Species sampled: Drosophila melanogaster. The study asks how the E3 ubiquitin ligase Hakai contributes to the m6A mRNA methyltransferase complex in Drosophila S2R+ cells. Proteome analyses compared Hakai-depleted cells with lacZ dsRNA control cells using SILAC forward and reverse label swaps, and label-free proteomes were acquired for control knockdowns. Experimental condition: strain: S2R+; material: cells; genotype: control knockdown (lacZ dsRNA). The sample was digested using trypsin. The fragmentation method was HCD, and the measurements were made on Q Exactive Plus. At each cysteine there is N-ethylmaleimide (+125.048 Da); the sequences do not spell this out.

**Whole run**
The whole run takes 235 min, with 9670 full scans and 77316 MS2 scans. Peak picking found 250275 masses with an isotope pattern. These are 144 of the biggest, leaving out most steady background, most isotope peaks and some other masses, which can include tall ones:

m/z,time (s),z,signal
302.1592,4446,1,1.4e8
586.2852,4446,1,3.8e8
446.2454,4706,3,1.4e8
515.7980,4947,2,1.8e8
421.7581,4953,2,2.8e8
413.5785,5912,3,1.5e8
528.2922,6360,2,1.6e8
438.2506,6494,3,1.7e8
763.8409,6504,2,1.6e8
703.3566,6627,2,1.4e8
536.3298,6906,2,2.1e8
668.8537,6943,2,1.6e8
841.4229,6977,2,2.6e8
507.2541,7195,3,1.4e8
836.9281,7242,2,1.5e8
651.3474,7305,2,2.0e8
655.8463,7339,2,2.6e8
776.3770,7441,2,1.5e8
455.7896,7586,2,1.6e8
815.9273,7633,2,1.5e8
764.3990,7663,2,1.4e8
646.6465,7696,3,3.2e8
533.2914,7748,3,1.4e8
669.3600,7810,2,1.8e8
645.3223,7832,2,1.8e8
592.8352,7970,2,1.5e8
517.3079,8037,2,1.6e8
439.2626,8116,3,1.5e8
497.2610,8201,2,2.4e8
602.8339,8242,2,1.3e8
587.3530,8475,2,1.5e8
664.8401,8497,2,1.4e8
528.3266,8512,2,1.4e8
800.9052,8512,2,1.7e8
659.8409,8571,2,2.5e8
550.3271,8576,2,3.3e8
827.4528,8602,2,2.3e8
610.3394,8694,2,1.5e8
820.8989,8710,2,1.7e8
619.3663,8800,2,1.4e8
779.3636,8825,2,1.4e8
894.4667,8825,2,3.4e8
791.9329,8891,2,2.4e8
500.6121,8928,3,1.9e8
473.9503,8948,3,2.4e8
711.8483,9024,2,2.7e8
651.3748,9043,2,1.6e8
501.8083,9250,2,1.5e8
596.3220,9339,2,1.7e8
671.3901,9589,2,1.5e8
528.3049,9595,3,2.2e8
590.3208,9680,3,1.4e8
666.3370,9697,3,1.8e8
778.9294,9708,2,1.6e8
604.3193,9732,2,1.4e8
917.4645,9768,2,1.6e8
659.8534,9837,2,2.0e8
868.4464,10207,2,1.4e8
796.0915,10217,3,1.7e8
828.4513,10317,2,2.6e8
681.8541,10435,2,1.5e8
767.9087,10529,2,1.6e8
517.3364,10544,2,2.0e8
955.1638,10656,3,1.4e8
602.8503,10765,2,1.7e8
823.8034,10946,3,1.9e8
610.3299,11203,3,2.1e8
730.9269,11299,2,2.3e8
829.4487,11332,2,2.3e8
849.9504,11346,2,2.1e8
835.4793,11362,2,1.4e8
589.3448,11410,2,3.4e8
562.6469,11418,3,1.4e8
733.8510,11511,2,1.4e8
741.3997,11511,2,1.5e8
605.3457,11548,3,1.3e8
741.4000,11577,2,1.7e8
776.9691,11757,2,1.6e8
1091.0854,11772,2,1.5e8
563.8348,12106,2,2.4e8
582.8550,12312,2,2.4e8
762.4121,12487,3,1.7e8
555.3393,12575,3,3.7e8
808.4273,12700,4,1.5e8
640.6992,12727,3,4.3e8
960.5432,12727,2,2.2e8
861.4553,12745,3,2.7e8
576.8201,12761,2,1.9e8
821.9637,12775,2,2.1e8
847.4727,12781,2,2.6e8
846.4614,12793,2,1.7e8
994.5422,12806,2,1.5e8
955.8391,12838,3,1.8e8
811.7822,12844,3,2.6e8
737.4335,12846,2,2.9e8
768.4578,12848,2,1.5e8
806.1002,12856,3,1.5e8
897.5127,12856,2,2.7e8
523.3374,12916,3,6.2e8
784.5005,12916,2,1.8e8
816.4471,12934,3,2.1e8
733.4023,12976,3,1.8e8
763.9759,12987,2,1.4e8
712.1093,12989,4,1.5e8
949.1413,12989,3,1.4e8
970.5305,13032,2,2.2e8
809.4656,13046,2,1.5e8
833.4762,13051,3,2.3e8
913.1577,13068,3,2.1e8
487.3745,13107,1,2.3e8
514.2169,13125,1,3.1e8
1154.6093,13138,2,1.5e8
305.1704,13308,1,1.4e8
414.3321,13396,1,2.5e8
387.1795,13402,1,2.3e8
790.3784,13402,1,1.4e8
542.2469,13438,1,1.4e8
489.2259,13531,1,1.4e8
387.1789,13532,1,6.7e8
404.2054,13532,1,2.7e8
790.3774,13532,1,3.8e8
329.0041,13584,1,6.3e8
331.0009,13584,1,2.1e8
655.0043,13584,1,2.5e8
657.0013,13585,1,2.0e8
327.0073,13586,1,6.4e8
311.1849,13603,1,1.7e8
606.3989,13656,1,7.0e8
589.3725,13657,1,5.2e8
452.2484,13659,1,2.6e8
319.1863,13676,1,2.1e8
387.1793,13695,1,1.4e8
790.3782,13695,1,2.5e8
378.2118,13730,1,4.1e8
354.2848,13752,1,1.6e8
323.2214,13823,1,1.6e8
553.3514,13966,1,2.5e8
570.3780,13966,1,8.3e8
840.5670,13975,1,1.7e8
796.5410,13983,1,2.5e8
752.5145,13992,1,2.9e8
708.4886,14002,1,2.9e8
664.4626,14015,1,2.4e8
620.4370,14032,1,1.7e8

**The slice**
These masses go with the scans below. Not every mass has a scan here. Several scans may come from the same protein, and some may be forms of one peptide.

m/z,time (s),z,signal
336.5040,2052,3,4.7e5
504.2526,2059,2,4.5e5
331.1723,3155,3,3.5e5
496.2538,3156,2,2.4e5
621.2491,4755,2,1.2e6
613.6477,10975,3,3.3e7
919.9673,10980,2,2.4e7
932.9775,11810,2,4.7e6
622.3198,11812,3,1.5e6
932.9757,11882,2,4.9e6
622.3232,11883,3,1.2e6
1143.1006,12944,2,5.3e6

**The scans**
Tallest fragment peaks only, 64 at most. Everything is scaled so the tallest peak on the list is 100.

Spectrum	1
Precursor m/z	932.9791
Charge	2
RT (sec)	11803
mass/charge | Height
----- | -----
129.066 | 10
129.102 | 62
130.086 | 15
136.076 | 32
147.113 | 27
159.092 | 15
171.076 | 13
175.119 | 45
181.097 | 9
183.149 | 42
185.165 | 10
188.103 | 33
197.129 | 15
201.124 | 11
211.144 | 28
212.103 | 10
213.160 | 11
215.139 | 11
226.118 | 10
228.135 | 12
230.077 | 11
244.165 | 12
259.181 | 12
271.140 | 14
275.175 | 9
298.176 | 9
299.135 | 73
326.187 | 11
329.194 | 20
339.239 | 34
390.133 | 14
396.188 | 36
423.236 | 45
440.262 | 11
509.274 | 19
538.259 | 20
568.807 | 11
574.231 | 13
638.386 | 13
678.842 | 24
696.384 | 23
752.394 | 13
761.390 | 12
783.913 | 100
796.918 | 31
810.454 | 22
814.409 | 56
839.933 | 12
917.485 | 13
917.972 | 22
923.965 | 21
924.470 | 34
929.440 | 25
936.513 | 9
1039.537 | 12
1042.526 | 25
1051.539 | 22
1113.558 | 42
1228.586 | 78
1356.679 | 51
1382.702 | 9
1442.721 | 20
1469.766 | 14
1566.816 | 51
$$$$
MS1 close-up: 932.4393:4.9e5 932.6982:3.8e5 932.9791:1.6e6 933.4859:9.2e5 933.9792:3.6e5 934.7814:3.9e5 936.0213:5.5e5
Best candidate: [Delta:H(2)C(2)]-SGQPIKDALDYIDFTR (0.85)
From: Spectrin alpha chain (alpha-Spec, P13395)
Peak annotations: 136.076 Y immonium, 171.076 b2, 175.119 y1, 183.149 int(PI-CO), 211.144 int(PI), 226.118 int(QP), 271.140 a3, 299.135 b3, 339.239 int(PIK), 396.188 b4, 423.236 y3, 509.274 b5, 538.259 y4, 638.386 int(PIKDAL), 678.842 y11++, 752.394 b7, 783.913 y13++, 814.409 y6, 923.965 p-H2O++, 924.470 p-NH3++, 929.440 y7, 936.513 b9, 1042.526 y8, 1051.539 b10, 1113.558 y9, 1228.586 y10, 1356.679 y11, 1442.721 b13, 1469.766 y12, 1566.816 y13

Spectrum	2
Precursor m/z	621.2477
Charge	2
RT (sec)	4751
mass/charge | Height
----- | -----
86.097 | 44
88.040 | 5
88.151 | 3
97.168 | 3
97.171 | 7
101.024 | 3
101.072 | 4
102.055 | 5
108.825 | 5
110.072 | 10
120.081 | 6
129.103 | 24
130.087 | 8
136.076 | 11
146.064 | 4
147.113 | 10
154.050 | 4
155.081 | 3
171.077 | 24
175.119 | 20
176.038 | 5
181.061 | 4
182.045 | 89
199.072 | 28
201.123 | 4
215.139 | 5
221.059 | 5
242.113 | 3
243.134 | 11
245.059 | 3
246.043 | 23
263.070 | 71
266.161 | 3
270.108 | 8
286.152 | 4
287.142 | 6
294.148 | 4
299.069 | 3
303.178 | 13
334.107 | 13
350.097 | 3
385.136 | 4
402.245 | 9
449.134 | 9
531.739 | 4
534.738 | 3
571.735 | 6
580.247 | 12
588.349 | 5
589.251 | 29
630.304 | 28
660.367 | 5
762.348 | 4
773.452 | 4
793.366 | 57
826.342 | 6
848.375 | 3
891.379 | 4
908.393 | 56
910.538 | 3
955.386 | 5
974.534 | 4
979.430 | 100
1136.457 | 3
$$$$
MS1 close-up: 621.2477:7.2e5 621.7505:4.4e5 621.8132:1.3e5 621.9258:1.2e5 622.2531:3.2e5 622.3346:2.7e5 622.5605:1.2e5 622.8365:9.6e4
Best candidate: DM[Oxidation]ADYCVQR (0.99)
From: Spectrin alpha chain (alpha-Spec, P13395)
Peak annotations: 88.040 a1, 101.072 Q immonium, 136.076 Y immonium, 175.119 y1, 199.072 b2-CH4SO, 245.059 b2-H2O, 263.070 b2, 270.108 b3-CH4SO, 286.152 y2-NH3, 303.178 y2, 334.107 b3, 385.136 b4-CH4SO, 402.245 y3, 449.134 b4, 589.251 p-CH4SO++, 630.304 y4, 793.366 y5, 908.393 y6, 979.430 y7

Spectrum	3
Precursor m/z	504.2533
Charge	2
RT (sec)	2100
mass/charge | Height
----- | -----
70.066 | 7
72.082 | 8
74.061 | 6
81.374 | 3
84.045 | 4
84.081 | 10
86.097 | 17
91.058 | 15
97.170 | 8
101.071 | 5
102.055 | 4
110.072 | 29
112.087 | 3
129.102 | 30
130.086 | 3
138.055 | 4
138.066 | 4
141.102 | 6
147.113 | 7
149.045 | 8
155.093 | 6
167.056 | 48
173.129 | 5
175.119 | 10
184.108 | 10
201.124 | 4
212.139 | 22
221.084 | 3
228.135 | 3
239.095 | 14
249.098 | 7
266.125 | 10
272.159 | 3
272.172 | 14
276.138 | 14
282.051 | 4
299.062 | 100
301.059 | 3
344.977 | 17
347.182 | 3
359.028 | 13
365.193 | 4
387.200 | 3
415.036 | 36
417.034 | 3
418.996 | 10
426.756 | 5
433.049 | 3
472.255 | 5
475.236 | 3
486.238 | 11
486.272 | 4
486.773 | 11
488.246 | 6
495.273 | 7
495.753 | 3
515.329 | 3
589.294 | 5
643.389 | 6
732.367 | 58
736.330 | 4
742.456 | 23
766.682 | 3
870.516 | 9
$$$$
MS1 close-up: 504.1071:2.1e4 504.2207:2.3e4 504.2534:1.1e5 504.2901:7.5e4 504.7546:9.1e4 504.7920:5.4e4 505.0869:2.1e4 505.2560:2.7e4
Best candidate: M[Oxidation]KPFSEPR (0.95)
From: Spectrin alpha chain (alpha-Spec, P13395)
Peak annotations: 70.066 P immonium, 84.045 E-H2O immonium, 84.081 K-NH3 immonium, 102.055 E immonium, 112.087 R-NH3 immonium, 175.119 y1, 212.139 b2-CH4SO, 272.172 y2, 276.138 b2, 472.255 p-CH4SO++, 488.246 y4, 732.367 y6, 736.330 b6
Likely co-fragmented peptide: HQVQVAVAR/2 at m/z 504.29, with 266.125 b2, 365.193 b3, 515.329 y5, 643.389 y6, 742.456 y7, 870.516 y8

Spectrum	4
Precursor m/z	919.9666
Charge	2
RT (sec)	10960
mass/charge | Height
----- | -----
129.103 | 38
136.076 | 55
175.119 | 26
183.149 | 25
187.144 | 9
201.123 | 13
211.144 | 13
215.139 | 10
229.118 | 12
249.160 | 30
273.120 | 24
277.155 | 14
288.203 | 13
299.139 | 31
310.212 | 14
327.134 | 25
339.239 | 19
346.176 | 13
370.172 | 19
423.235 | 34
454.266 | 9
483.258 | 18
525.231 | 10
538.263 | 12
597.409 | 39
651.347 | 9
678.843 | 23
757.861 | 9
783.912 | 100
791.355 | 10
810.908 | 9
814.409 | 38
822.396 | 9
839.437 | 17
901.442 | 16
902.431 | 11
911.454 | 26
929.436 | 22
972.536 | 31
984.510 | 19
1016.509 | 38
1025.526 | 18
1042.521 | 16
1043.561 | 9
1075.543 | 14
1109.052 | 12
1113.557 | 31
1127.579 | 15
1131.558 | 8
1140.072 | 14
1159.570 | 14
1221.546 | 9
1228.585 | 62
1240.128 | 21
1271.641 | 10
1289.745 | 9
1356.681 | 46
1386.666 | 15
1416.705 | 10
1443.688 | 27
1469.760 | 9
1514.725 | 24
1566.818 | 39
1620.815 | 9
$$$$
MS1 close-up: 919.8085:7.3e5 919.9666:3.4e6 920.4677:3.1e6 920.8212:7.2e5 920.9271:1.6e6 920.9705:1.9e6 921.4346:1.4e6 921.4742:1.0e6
Compared with scan 1, this peptide measures about 26.03 Da lighter. The peaks in common include scan 1's y8, y9, y10, y11, y11++, y12, y13 and y13++. Shifted by that mass: that scan's b4 to 370.172, b5 to 483.258, b10 to 1025.526, b13 to 1416.705.
Best candidate: SGQPIKDALDYIDFTR (0.99)
From: Spectrin alpha chain (alpha-Spec, P13395)
Peak annotations: 136.076 Y immonium, 175.119 y1, 183.149 int(PI-CO), 201.123 int(LD-CO), 211.144 int(PI), 229.118 int(LD), 249.160 int(YI-CO), 273.120 b3, 277.155 int(YI), 339.239 int(PIK), 370.172 b4, 423.235 y3, 454.266 int(PIKD), 483.258 b5, 538.263 y4, 651.347 y5, 678.843 y11++, 783.912 y13++, 814.409 y6, 911.454 p-NH3++, 929.436 y7, 1025.526 b10, 1042.521 y8, 1113.557 y9, 1228.585 y10, 1356.681 y11, 1416.705 b13, 1469.760 y12, 1566.818 y13

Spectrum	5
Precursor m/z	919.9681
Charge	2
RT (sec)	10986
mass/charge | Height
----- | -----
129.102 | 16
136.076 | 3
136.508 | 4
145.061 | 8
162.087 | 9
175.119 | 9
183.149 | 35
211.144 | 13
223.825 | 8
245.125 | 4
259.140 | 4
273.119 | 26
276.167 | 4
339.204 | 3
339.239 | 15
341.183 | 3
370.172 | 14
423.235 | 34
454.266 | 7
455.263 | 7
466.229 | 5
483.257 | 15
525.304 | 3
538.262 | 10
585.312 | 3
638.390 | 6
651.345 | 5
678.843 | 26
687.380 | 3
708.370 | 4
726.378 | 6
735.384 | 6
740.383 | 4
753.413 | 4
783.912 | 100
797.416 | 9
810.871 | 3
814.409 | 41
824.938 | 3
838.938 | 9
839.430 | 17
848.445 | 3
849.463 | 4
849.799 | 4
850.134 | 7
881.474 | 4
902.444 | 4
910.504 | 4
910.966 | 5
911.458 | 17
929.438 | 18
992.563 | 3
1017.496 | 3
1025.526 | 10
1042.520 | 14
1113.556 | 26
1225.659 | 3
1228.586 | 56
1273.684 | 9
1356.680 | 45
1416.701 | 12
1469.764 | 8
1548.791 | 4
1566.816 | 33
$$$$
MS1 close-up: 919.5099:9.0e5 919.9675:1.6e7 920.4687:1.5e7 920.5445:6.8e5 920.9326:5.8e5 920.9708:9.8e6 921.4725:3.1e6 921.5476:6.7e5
Same precursor as scan 4 and at about the same time. Recurring here: scan 4's y8, y9, y10, y11, y11++, y12, y13 and y13++.
Best candidate: SGQPIKDALDYIDFTR (0.99)
From: Spectrin alpha chain (alpha-Spec, P13395)
Peak annotations: 136.076 Y immonium, 145.061 b2, 175.119 y1, 183.149 int(PI-CO), 211.144 int(PI), 245.125 a3, 259.140 y2-NH3, 273.119 b3, 276.167 y2, 339.204 int(QPI), 339.239 int(PIK), 370.172 b4, 423.235 y3, 454.266 int(PIKD), 455.263 a5, 466.229 b5-NH3, 483.257 b5, 525.304 int(PIKDA), 538.262 y4, 638.390 int(PIKDAL), 651.345 y5, 678.843 y11++, 708.370 b7-H2O, 726.378 b7, 735.384 y12++, 783.912 y13++, 797.416 b8, 814.409 y6, 838.938 y14-H2O++, 839.430 y14-NH3++, 910.504 b9, 910.966 p-H2O++, 911.458 p-NH3++, 929.438 y7, 1025.526 b10, 1042.520 y8, 1113.556 y9, 1228.586 y10, 1356.680 y11, 1416.701 b13, 1469.764 y12, 1566.816 y13

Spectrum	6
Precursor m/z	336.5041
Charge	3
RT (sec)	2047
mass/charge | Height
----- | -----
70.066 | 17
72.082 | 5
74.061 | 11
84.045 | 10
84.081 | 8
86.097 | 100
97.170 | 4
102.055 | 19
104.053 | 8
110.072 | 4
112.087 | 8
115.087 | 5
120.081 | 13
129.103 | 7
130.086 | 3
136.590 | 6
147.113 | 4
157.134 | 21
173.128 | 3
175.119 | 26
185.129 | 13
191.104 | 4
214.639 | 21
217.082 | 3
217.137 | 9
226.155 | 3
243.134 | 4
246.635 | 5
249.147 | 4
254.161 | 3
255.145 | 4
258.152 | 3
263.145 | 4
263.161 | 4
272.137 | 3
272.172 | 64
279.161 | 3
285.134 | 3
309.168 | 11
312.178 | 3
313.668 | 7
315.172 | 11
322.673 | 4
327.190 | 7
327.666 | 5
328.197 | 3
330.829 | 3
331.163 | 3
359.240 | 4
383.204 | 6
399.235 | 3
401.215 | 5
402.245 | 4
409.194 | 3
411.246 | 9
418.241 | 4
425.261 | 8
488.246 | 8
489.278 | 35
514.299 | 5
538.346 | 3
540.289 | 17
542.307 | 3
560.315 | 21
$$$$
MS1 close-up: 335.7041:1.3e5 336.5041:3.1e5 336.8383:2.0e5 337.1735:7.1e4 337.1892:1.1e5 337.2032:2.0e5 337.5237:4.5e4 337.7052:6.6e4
Same neutral mass as scan 3, at another charge. Shared peaks include that scan's y1, y2 and y4.
Best candidate: M[Oxidation]KPFSEPR (0.99)
From: Spectrin alpha chain (alpha-Spec, P13395)
Peak annotations: 70.066 P immonium, 84.045 E-H2O immonium, 84.081 K-NH3 immonium, 102.055 E immonium, 104.053 M immonium, 112.087 R-NH3 immonium, 120.081 F immonium, 136.590 y2++, 175.119 y1, 254.161 y2-H2O, 255.145 y2-NH3, 272.172 y2, 315.172 p-CH4SO+++, 330.829 p-NH3+++, 331.163 p-NH3+++ M+1, 383.204 y3-H2O, 401.215 y3, 488.246 y4

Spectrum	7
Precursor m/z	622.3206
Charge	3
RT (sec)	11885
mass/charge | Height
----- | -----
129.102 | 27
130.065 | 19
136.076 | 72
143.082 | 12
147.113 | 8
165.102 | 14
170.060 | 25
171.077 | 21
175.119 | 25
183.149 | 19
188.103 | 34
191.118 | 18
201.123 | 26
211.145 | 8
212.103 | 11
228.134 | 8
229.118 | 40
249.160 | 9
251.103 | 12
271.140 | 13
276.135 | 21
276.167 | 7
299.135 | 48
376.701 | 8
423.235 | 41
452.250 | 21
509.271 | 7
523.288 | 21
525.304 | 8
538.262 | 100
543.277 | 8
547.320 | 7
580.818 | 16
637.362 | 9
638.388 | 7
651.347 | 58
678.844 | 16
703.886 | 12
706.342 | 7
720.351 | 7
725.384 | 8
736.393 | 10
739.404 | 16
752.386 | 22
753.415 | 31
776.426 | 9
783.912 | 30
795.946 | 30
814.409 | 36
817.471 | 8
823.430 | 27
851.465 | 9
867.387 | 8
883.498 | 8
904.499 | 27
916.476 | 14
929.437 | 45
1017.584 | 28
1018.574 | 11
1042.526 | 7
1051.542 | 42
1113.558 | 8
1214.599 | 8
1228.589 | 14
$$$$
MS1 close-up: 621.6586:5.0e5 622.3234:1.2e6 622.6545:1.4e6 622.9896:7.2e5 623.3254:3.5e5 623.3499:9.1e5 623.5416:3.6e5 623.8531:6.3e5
Same neutral mass as scan 1, in a different charge state. Recurring here: scan 1's y4, y6, y7, y8, y9, y10, y11++ and y13++.
Best candidate: [Delta:H(2)C(2)]-SGQPIKDALDYIDFTR (0.85)
From: Spectrin alpha chain (alpha-Spec, P13395)
Peak annotations: 136.076 Y immonium, 143.082 a2, 171.077 b2, 175.119 y1, 183.149 int(PI-CO), 201.123 int(LD-CO), 211.145 int(PI), 229.118 int(LD), 271.140 a3, 276.167 y2, 299.135 b3, 376.701 b7++, 423.235 y3, 509.271 b5, 525.304 int(PIKDA), 538.262 y4, 637.362 b6, 638.388 int(PIKDAL), 651.347 y5, 678.844 y11++, 783.912 y13++, 814.409 y6, 823.430 b8, 929.437 y7, 1042.526 y8, 1051.542 b10, 1113.558 y9, 1214.599 b11, 1228.589 y10

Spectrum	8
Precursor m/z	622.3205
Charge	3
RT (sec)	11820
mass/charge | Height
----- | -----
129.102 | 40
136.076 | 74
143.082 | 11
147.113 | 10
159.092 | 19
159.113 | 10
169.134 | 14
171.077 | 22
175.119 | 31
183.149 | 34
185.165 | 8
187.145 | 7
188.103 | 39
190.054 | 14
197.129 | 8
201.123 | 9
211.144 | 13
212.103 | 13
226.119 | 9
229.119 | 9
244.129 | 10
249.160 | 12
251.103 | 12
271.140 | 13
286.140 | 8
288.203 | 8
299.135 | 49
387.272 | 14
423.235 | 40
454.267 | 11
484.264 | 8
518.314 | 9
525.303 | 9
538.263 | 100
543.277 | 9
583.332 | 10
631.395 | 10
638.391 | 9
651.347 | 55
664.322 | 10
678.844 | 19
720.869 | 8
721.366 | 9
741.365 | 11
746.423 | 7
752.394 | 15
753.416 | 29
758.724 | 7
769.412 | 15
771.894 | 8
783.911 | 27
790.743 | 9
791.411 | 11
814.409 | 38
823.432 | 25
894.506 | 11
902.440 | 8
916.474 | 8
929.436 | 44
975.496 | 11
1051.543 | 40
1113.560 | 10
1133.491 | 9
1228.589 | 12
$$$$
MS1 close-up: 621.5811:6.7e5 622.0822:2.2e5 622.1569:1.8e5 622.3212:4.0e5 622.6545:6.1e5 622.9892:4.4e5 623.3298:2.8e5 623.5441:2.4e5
Same precursor as scan 7. The peaks in common include that scan's y4, y5, y6, y7, y9, y10, y11++ and y13++.
Best candidate: [Delta:H(2)C(2)]-SGQPIKDALDYIDFTR (0.80)
From: Spectrin alpha chain (alpha-Spec, P13395), if the peptide is right
Peak annotations: 136.076 Y immonium, 143.082 a2, 171.077 b2, 175.119 y1, 183.149 int(PI-CO), 201.123 int(LD-CO), 211.144 int(PI), 226.119 int(QP), 229.119 int(LD), 244.129 int(KD), 271.140 a3, 299.135 b3, 423.235 y3, 454.267 int(PIKD), 525.303 int(PIKDA), 538.263 y4, 638.391 int(PIKDAL), 651.347 y5, 678.844 y11++, 752.394 b7, 783.911 y13++, 814.409 y6, 823.432 b8, 929.436 y7, 1051.543 b10, 1113.560 y9, 1228.589 y10

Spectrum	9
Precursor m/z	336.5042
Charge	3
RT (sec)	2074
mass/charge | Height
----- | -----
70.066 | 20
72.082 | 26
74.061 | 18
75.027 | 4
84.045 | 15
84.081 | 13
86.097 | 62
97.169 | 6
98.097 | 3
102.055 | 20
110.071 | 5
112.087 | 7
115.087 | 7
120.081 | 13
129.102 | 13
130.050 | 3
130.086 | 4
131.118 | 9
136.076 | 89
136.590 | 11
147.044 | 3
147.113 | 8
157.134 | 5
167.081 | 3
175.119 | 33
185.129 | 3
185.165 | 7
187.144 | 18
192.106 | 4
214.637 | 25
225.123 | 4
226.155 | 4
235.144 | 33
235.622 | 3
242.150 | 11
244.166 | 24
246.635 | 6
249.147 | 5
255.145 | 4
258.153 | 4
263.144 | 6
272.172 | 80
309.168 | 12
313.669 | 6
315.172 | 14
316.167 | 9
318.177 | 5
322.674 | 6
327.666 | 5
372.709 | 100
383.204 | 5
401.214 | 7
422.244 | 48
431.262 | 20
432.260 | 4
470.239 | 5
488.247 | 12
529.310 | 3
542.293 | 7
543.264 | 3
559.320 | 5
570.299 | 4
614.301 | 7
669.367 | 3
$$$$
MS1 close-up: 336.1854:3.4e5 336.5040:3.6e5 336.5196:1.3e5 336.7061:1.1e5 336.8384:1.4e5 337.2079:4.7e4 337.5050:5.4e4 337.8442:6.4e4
The same precursor as scan 6 and at about the same time. The peaks in common include that scan's y1, y2, y2++, y3 and y4.
Best candidate: M[Oxidation]KPFSEPR (0.99)
From: Spectrin alpha chain (alpha-Spec, P13395)
Peak annotations: 70.066 P immonium, 84.045 E-H2O immonium, 84.081 K-NH3 immonium, 102.055 E immonium, 112.087 R-NH3 immonium, 120.081 F immonium, 136.590 y2++, 175.119 y1, 192.106 y3-H2O++, 235.622 y4-H2O++, 255.145 y2-NH3, 272.172 y2, 315.172 p-CH4SO+++, 383.204 y3-H2O, 401.214 y3, 470.239 y4-H2O, 488.247 y4

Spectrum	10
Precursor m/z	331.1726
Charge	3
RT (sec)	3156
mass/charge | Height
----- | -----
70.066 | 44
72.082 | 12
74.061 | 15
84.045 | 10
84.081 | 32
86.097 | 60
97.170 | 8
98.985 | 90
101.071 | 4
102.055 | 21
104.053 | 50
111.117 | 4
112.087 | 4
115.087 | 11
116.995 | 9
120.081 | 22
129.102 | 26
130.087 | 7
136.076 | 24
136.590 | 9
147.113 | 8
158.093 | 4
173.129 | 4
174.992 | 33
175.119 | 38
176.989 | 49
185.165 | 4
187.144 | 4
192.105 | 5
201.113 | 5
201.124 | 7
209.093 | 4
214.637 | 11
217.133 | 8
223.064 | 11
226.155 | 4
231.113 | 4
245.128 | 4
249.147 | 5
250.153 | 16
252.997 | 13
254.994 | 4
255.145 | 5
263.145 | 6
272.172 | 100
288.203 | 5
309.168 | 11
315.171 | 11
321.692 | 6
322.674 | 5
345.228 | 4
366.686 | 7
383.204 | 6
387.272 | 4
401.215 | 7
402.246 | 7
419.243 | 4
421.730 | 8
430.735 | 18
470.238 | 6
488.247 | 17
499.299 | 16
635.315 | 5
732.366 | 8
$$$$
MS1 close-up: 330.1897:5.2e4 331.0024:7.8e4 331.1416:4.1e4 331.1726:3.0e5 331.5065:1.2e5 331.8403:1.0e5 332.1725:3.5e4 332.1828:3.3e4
Compared with scan 6, the neutral mass is about 15.99 Da lighter. Recurring here: that scan's y1, y2, y2++, y3 and y4.
Best candidate: MKPFSEPR (0.99)
From: Spectrin alpha chain (alpha-Spec, P13395)
Peak annotations: 70.066 P immonium, 84.045 E-H2O immonium, 84.081 K-NH3 immonium, 102.055 E immonium, 104.053 M immonium, 112.087 R-NH3 immonium, 120.081 F immonium, 136.590 y2++, 158.093 y1-NH3, 175.119 y1, 192.105 y3-H2O++, 201.113 y3++, 255.145 y2-NH3, 272.172 y2, 366.686 y6++, 383.204 y3-H2O, 401.215 y3, 421.730 y7-H2O++, 430.735 y7++, 470.238 y4-H2O, 488.247 y4, 635.315 y5, 732.366 y6

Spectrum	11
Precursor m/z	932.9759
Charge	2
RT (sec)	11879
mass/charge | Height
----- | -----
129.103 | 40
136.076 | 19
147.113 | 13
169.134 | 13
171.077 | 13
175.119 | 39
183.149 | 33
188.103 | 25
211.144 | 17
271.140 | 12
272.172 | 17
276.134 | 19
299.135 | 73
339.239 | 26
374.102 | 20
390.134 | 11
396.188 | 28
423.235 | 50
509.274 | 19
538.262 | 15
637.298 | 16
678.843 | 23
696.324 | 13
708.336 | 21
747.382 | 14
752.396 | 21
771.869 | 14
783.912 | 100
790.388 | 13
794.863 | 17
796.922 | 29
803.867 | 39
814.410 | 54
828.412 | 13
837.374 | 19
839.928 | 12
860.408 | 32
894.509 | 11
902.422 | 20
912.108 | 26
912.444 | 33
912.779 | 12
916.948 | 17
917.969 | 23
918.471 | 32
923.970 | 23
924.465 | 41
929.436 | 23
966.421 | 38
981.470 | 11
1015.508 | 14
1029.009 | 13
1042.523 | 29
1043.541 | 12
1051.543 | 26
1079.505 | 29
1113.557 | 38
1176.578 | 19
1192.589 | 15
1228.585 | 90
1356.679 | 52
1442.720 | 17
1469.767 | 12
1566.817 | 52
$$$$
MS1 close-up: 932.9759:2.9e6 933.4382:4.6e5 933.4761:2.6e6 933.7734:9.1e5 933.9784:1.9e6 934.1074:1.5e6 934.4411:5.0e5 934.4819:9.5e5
The same neutral mass as scan 7, at another charge and at about the same time. The peaks in common include scan 7's y4, y6, y7, y8, y9, y10, y11++ and y13++.
Best candidate: [Delta:H(2)C(2)]-SGQPIKDALDYIDFTR (0.85)
From: Spectrin alpha chain (alpha-Spec, P13395)
Peak annotations: 136.076 Y immonium, 171.077 b2, 175.119 y1, 183.149 int(PI-CO), 211.144 int(PI), 271.140 a3, 299.135 b3, 339.239 int(PIK), 396.188 b4, 423.235 y3, 509.274 b5, 538.262 y4, 678.843 y11++, 752.396 b7, 783.912 y13++, 814.410 y6, 923.970 p-H2O++, 924.465 p-NH3++, 929.436 y7, 1042.523 y8, 1051.543 b10, 1113.557 y9, 1228.585 y10, 1356.679 y11, 1442.720 b13, 1469.767 y12, 1566.817 y13

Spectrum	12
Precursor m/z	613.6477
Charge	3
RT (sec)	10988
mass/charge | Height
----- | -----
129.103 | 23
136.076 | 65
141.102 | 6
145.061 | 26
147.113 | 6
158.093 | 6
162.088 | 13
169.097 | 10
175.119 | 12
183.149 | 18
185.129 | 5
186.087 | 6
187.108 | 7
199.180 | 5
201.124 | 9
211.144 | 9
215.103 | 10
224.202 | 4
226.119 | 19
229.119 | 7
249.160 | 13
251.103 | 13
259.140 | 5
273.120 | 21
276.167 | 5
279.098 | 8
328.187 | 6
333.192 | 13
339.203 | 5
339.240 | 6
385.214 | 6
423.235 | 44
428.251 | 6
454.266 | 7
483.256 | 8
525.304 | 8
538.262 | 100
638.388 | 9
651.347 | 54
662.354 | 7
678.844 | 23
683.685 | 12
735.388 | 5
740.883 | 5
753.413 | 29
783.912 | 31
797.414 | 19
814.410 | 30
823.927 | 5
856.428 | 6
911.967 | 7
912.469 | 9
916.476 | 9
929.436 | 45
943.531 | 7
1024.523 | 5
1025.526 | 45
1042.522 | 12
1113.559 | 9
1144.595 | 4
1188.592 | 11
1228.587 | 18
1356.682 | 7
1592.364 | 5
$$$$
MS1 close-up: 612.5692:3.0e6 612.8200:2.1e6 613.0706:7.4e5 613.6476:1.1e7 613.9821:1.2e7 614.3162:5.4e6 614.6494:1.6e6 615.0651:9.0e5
Same neutral mass as scan 5, in a different charge state and at about the same time. Recurring here: scan 5's y7, y8, y9, y10, y11, y11++, y12++ and y13++.
Best candidate: SGQPIKDALDYIDFTR (0.99)
From: Spectrin alpha chain (alpha-Spec, P13395)
Peak annotations: 136.076 Y immonium, 145.061 b2, 158.093 y1-NH3, 175.119 y1, 183.149 int(PI-CO), 185.129 int(AL), 186.087 int(GQ), 201.124 int(LD-CO), 211.144 int(PI), 226.119 int(QP), 229.119 int(LD), 251.103 int(DY-CO), 259.140 y2-NH3, 273.120 b3, 276.167 y2, 279.098 int(DY), 339.203 int(QPI), 339.240 int(PIK), 423.235 y3, 428.251 int(IKDA), 454.266 int(PIKD), 483.256 b5, 525.304 int(PIKDA), 538.262 y4, 638.388 int(PIKDAL), 651.347 y5, 678.844 y11++, 735.388 y12++, 783.912 y13++, 797.414 b8, 814.410 y6, 929.436 y7, 1025.526 b10, 1042.522 y8, 1113.559 y9, 1188.592 b11, 1228.587 y10, 1356.682 y11

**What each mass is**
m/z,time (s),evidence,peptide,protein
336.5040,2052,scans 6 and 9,M[Oxidation]KPFSEPR,alpha-Spec
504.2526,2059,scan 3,M[Oxidation]KPFSEPR,alpha-Spec
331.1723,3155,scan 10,MKPFSEPR,alpha-Spec
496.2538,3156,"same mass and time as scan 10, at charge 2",MKPFSEPR,alpha-Spec
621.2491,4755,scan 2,DM[Oxidation]ADYCVQR,alpha-Spec
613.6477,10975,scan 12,SGQPIKDALDYIDFTR,alpha-Spec
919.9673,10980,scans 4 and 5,SGQPIKDALDYIDFTR,alpha-Spec
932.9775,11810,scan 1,[Delta:H(2)C(2)]-SGQPIKDALDYIDFTR,alpha-Spec
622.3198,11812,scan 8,[Delta:H(2)C(2)]-SGQPIKDALDYIDFTR (uncertain),"alpha-Spec, if the peptide is right"
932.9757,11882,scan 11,[Delta:H(2)C(2)]-SGQPIKDALDYIDFTR,alpha-Spec
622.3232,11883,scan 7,[Delta:H(2)C(2)]-SGQPIKDALDYIDFTR,alpha-Spec
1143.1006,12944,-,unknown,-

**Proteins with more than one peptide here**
- Scans 1, 2, 3, 4, 5, 6, 7, 9, 10, 11 and 12: 3 peptides of Spectrin alpha chain (alpha-Spec, P13395). These scans cover residues 2378-2410 of its 2415 residues. Scan 8 may belong here too.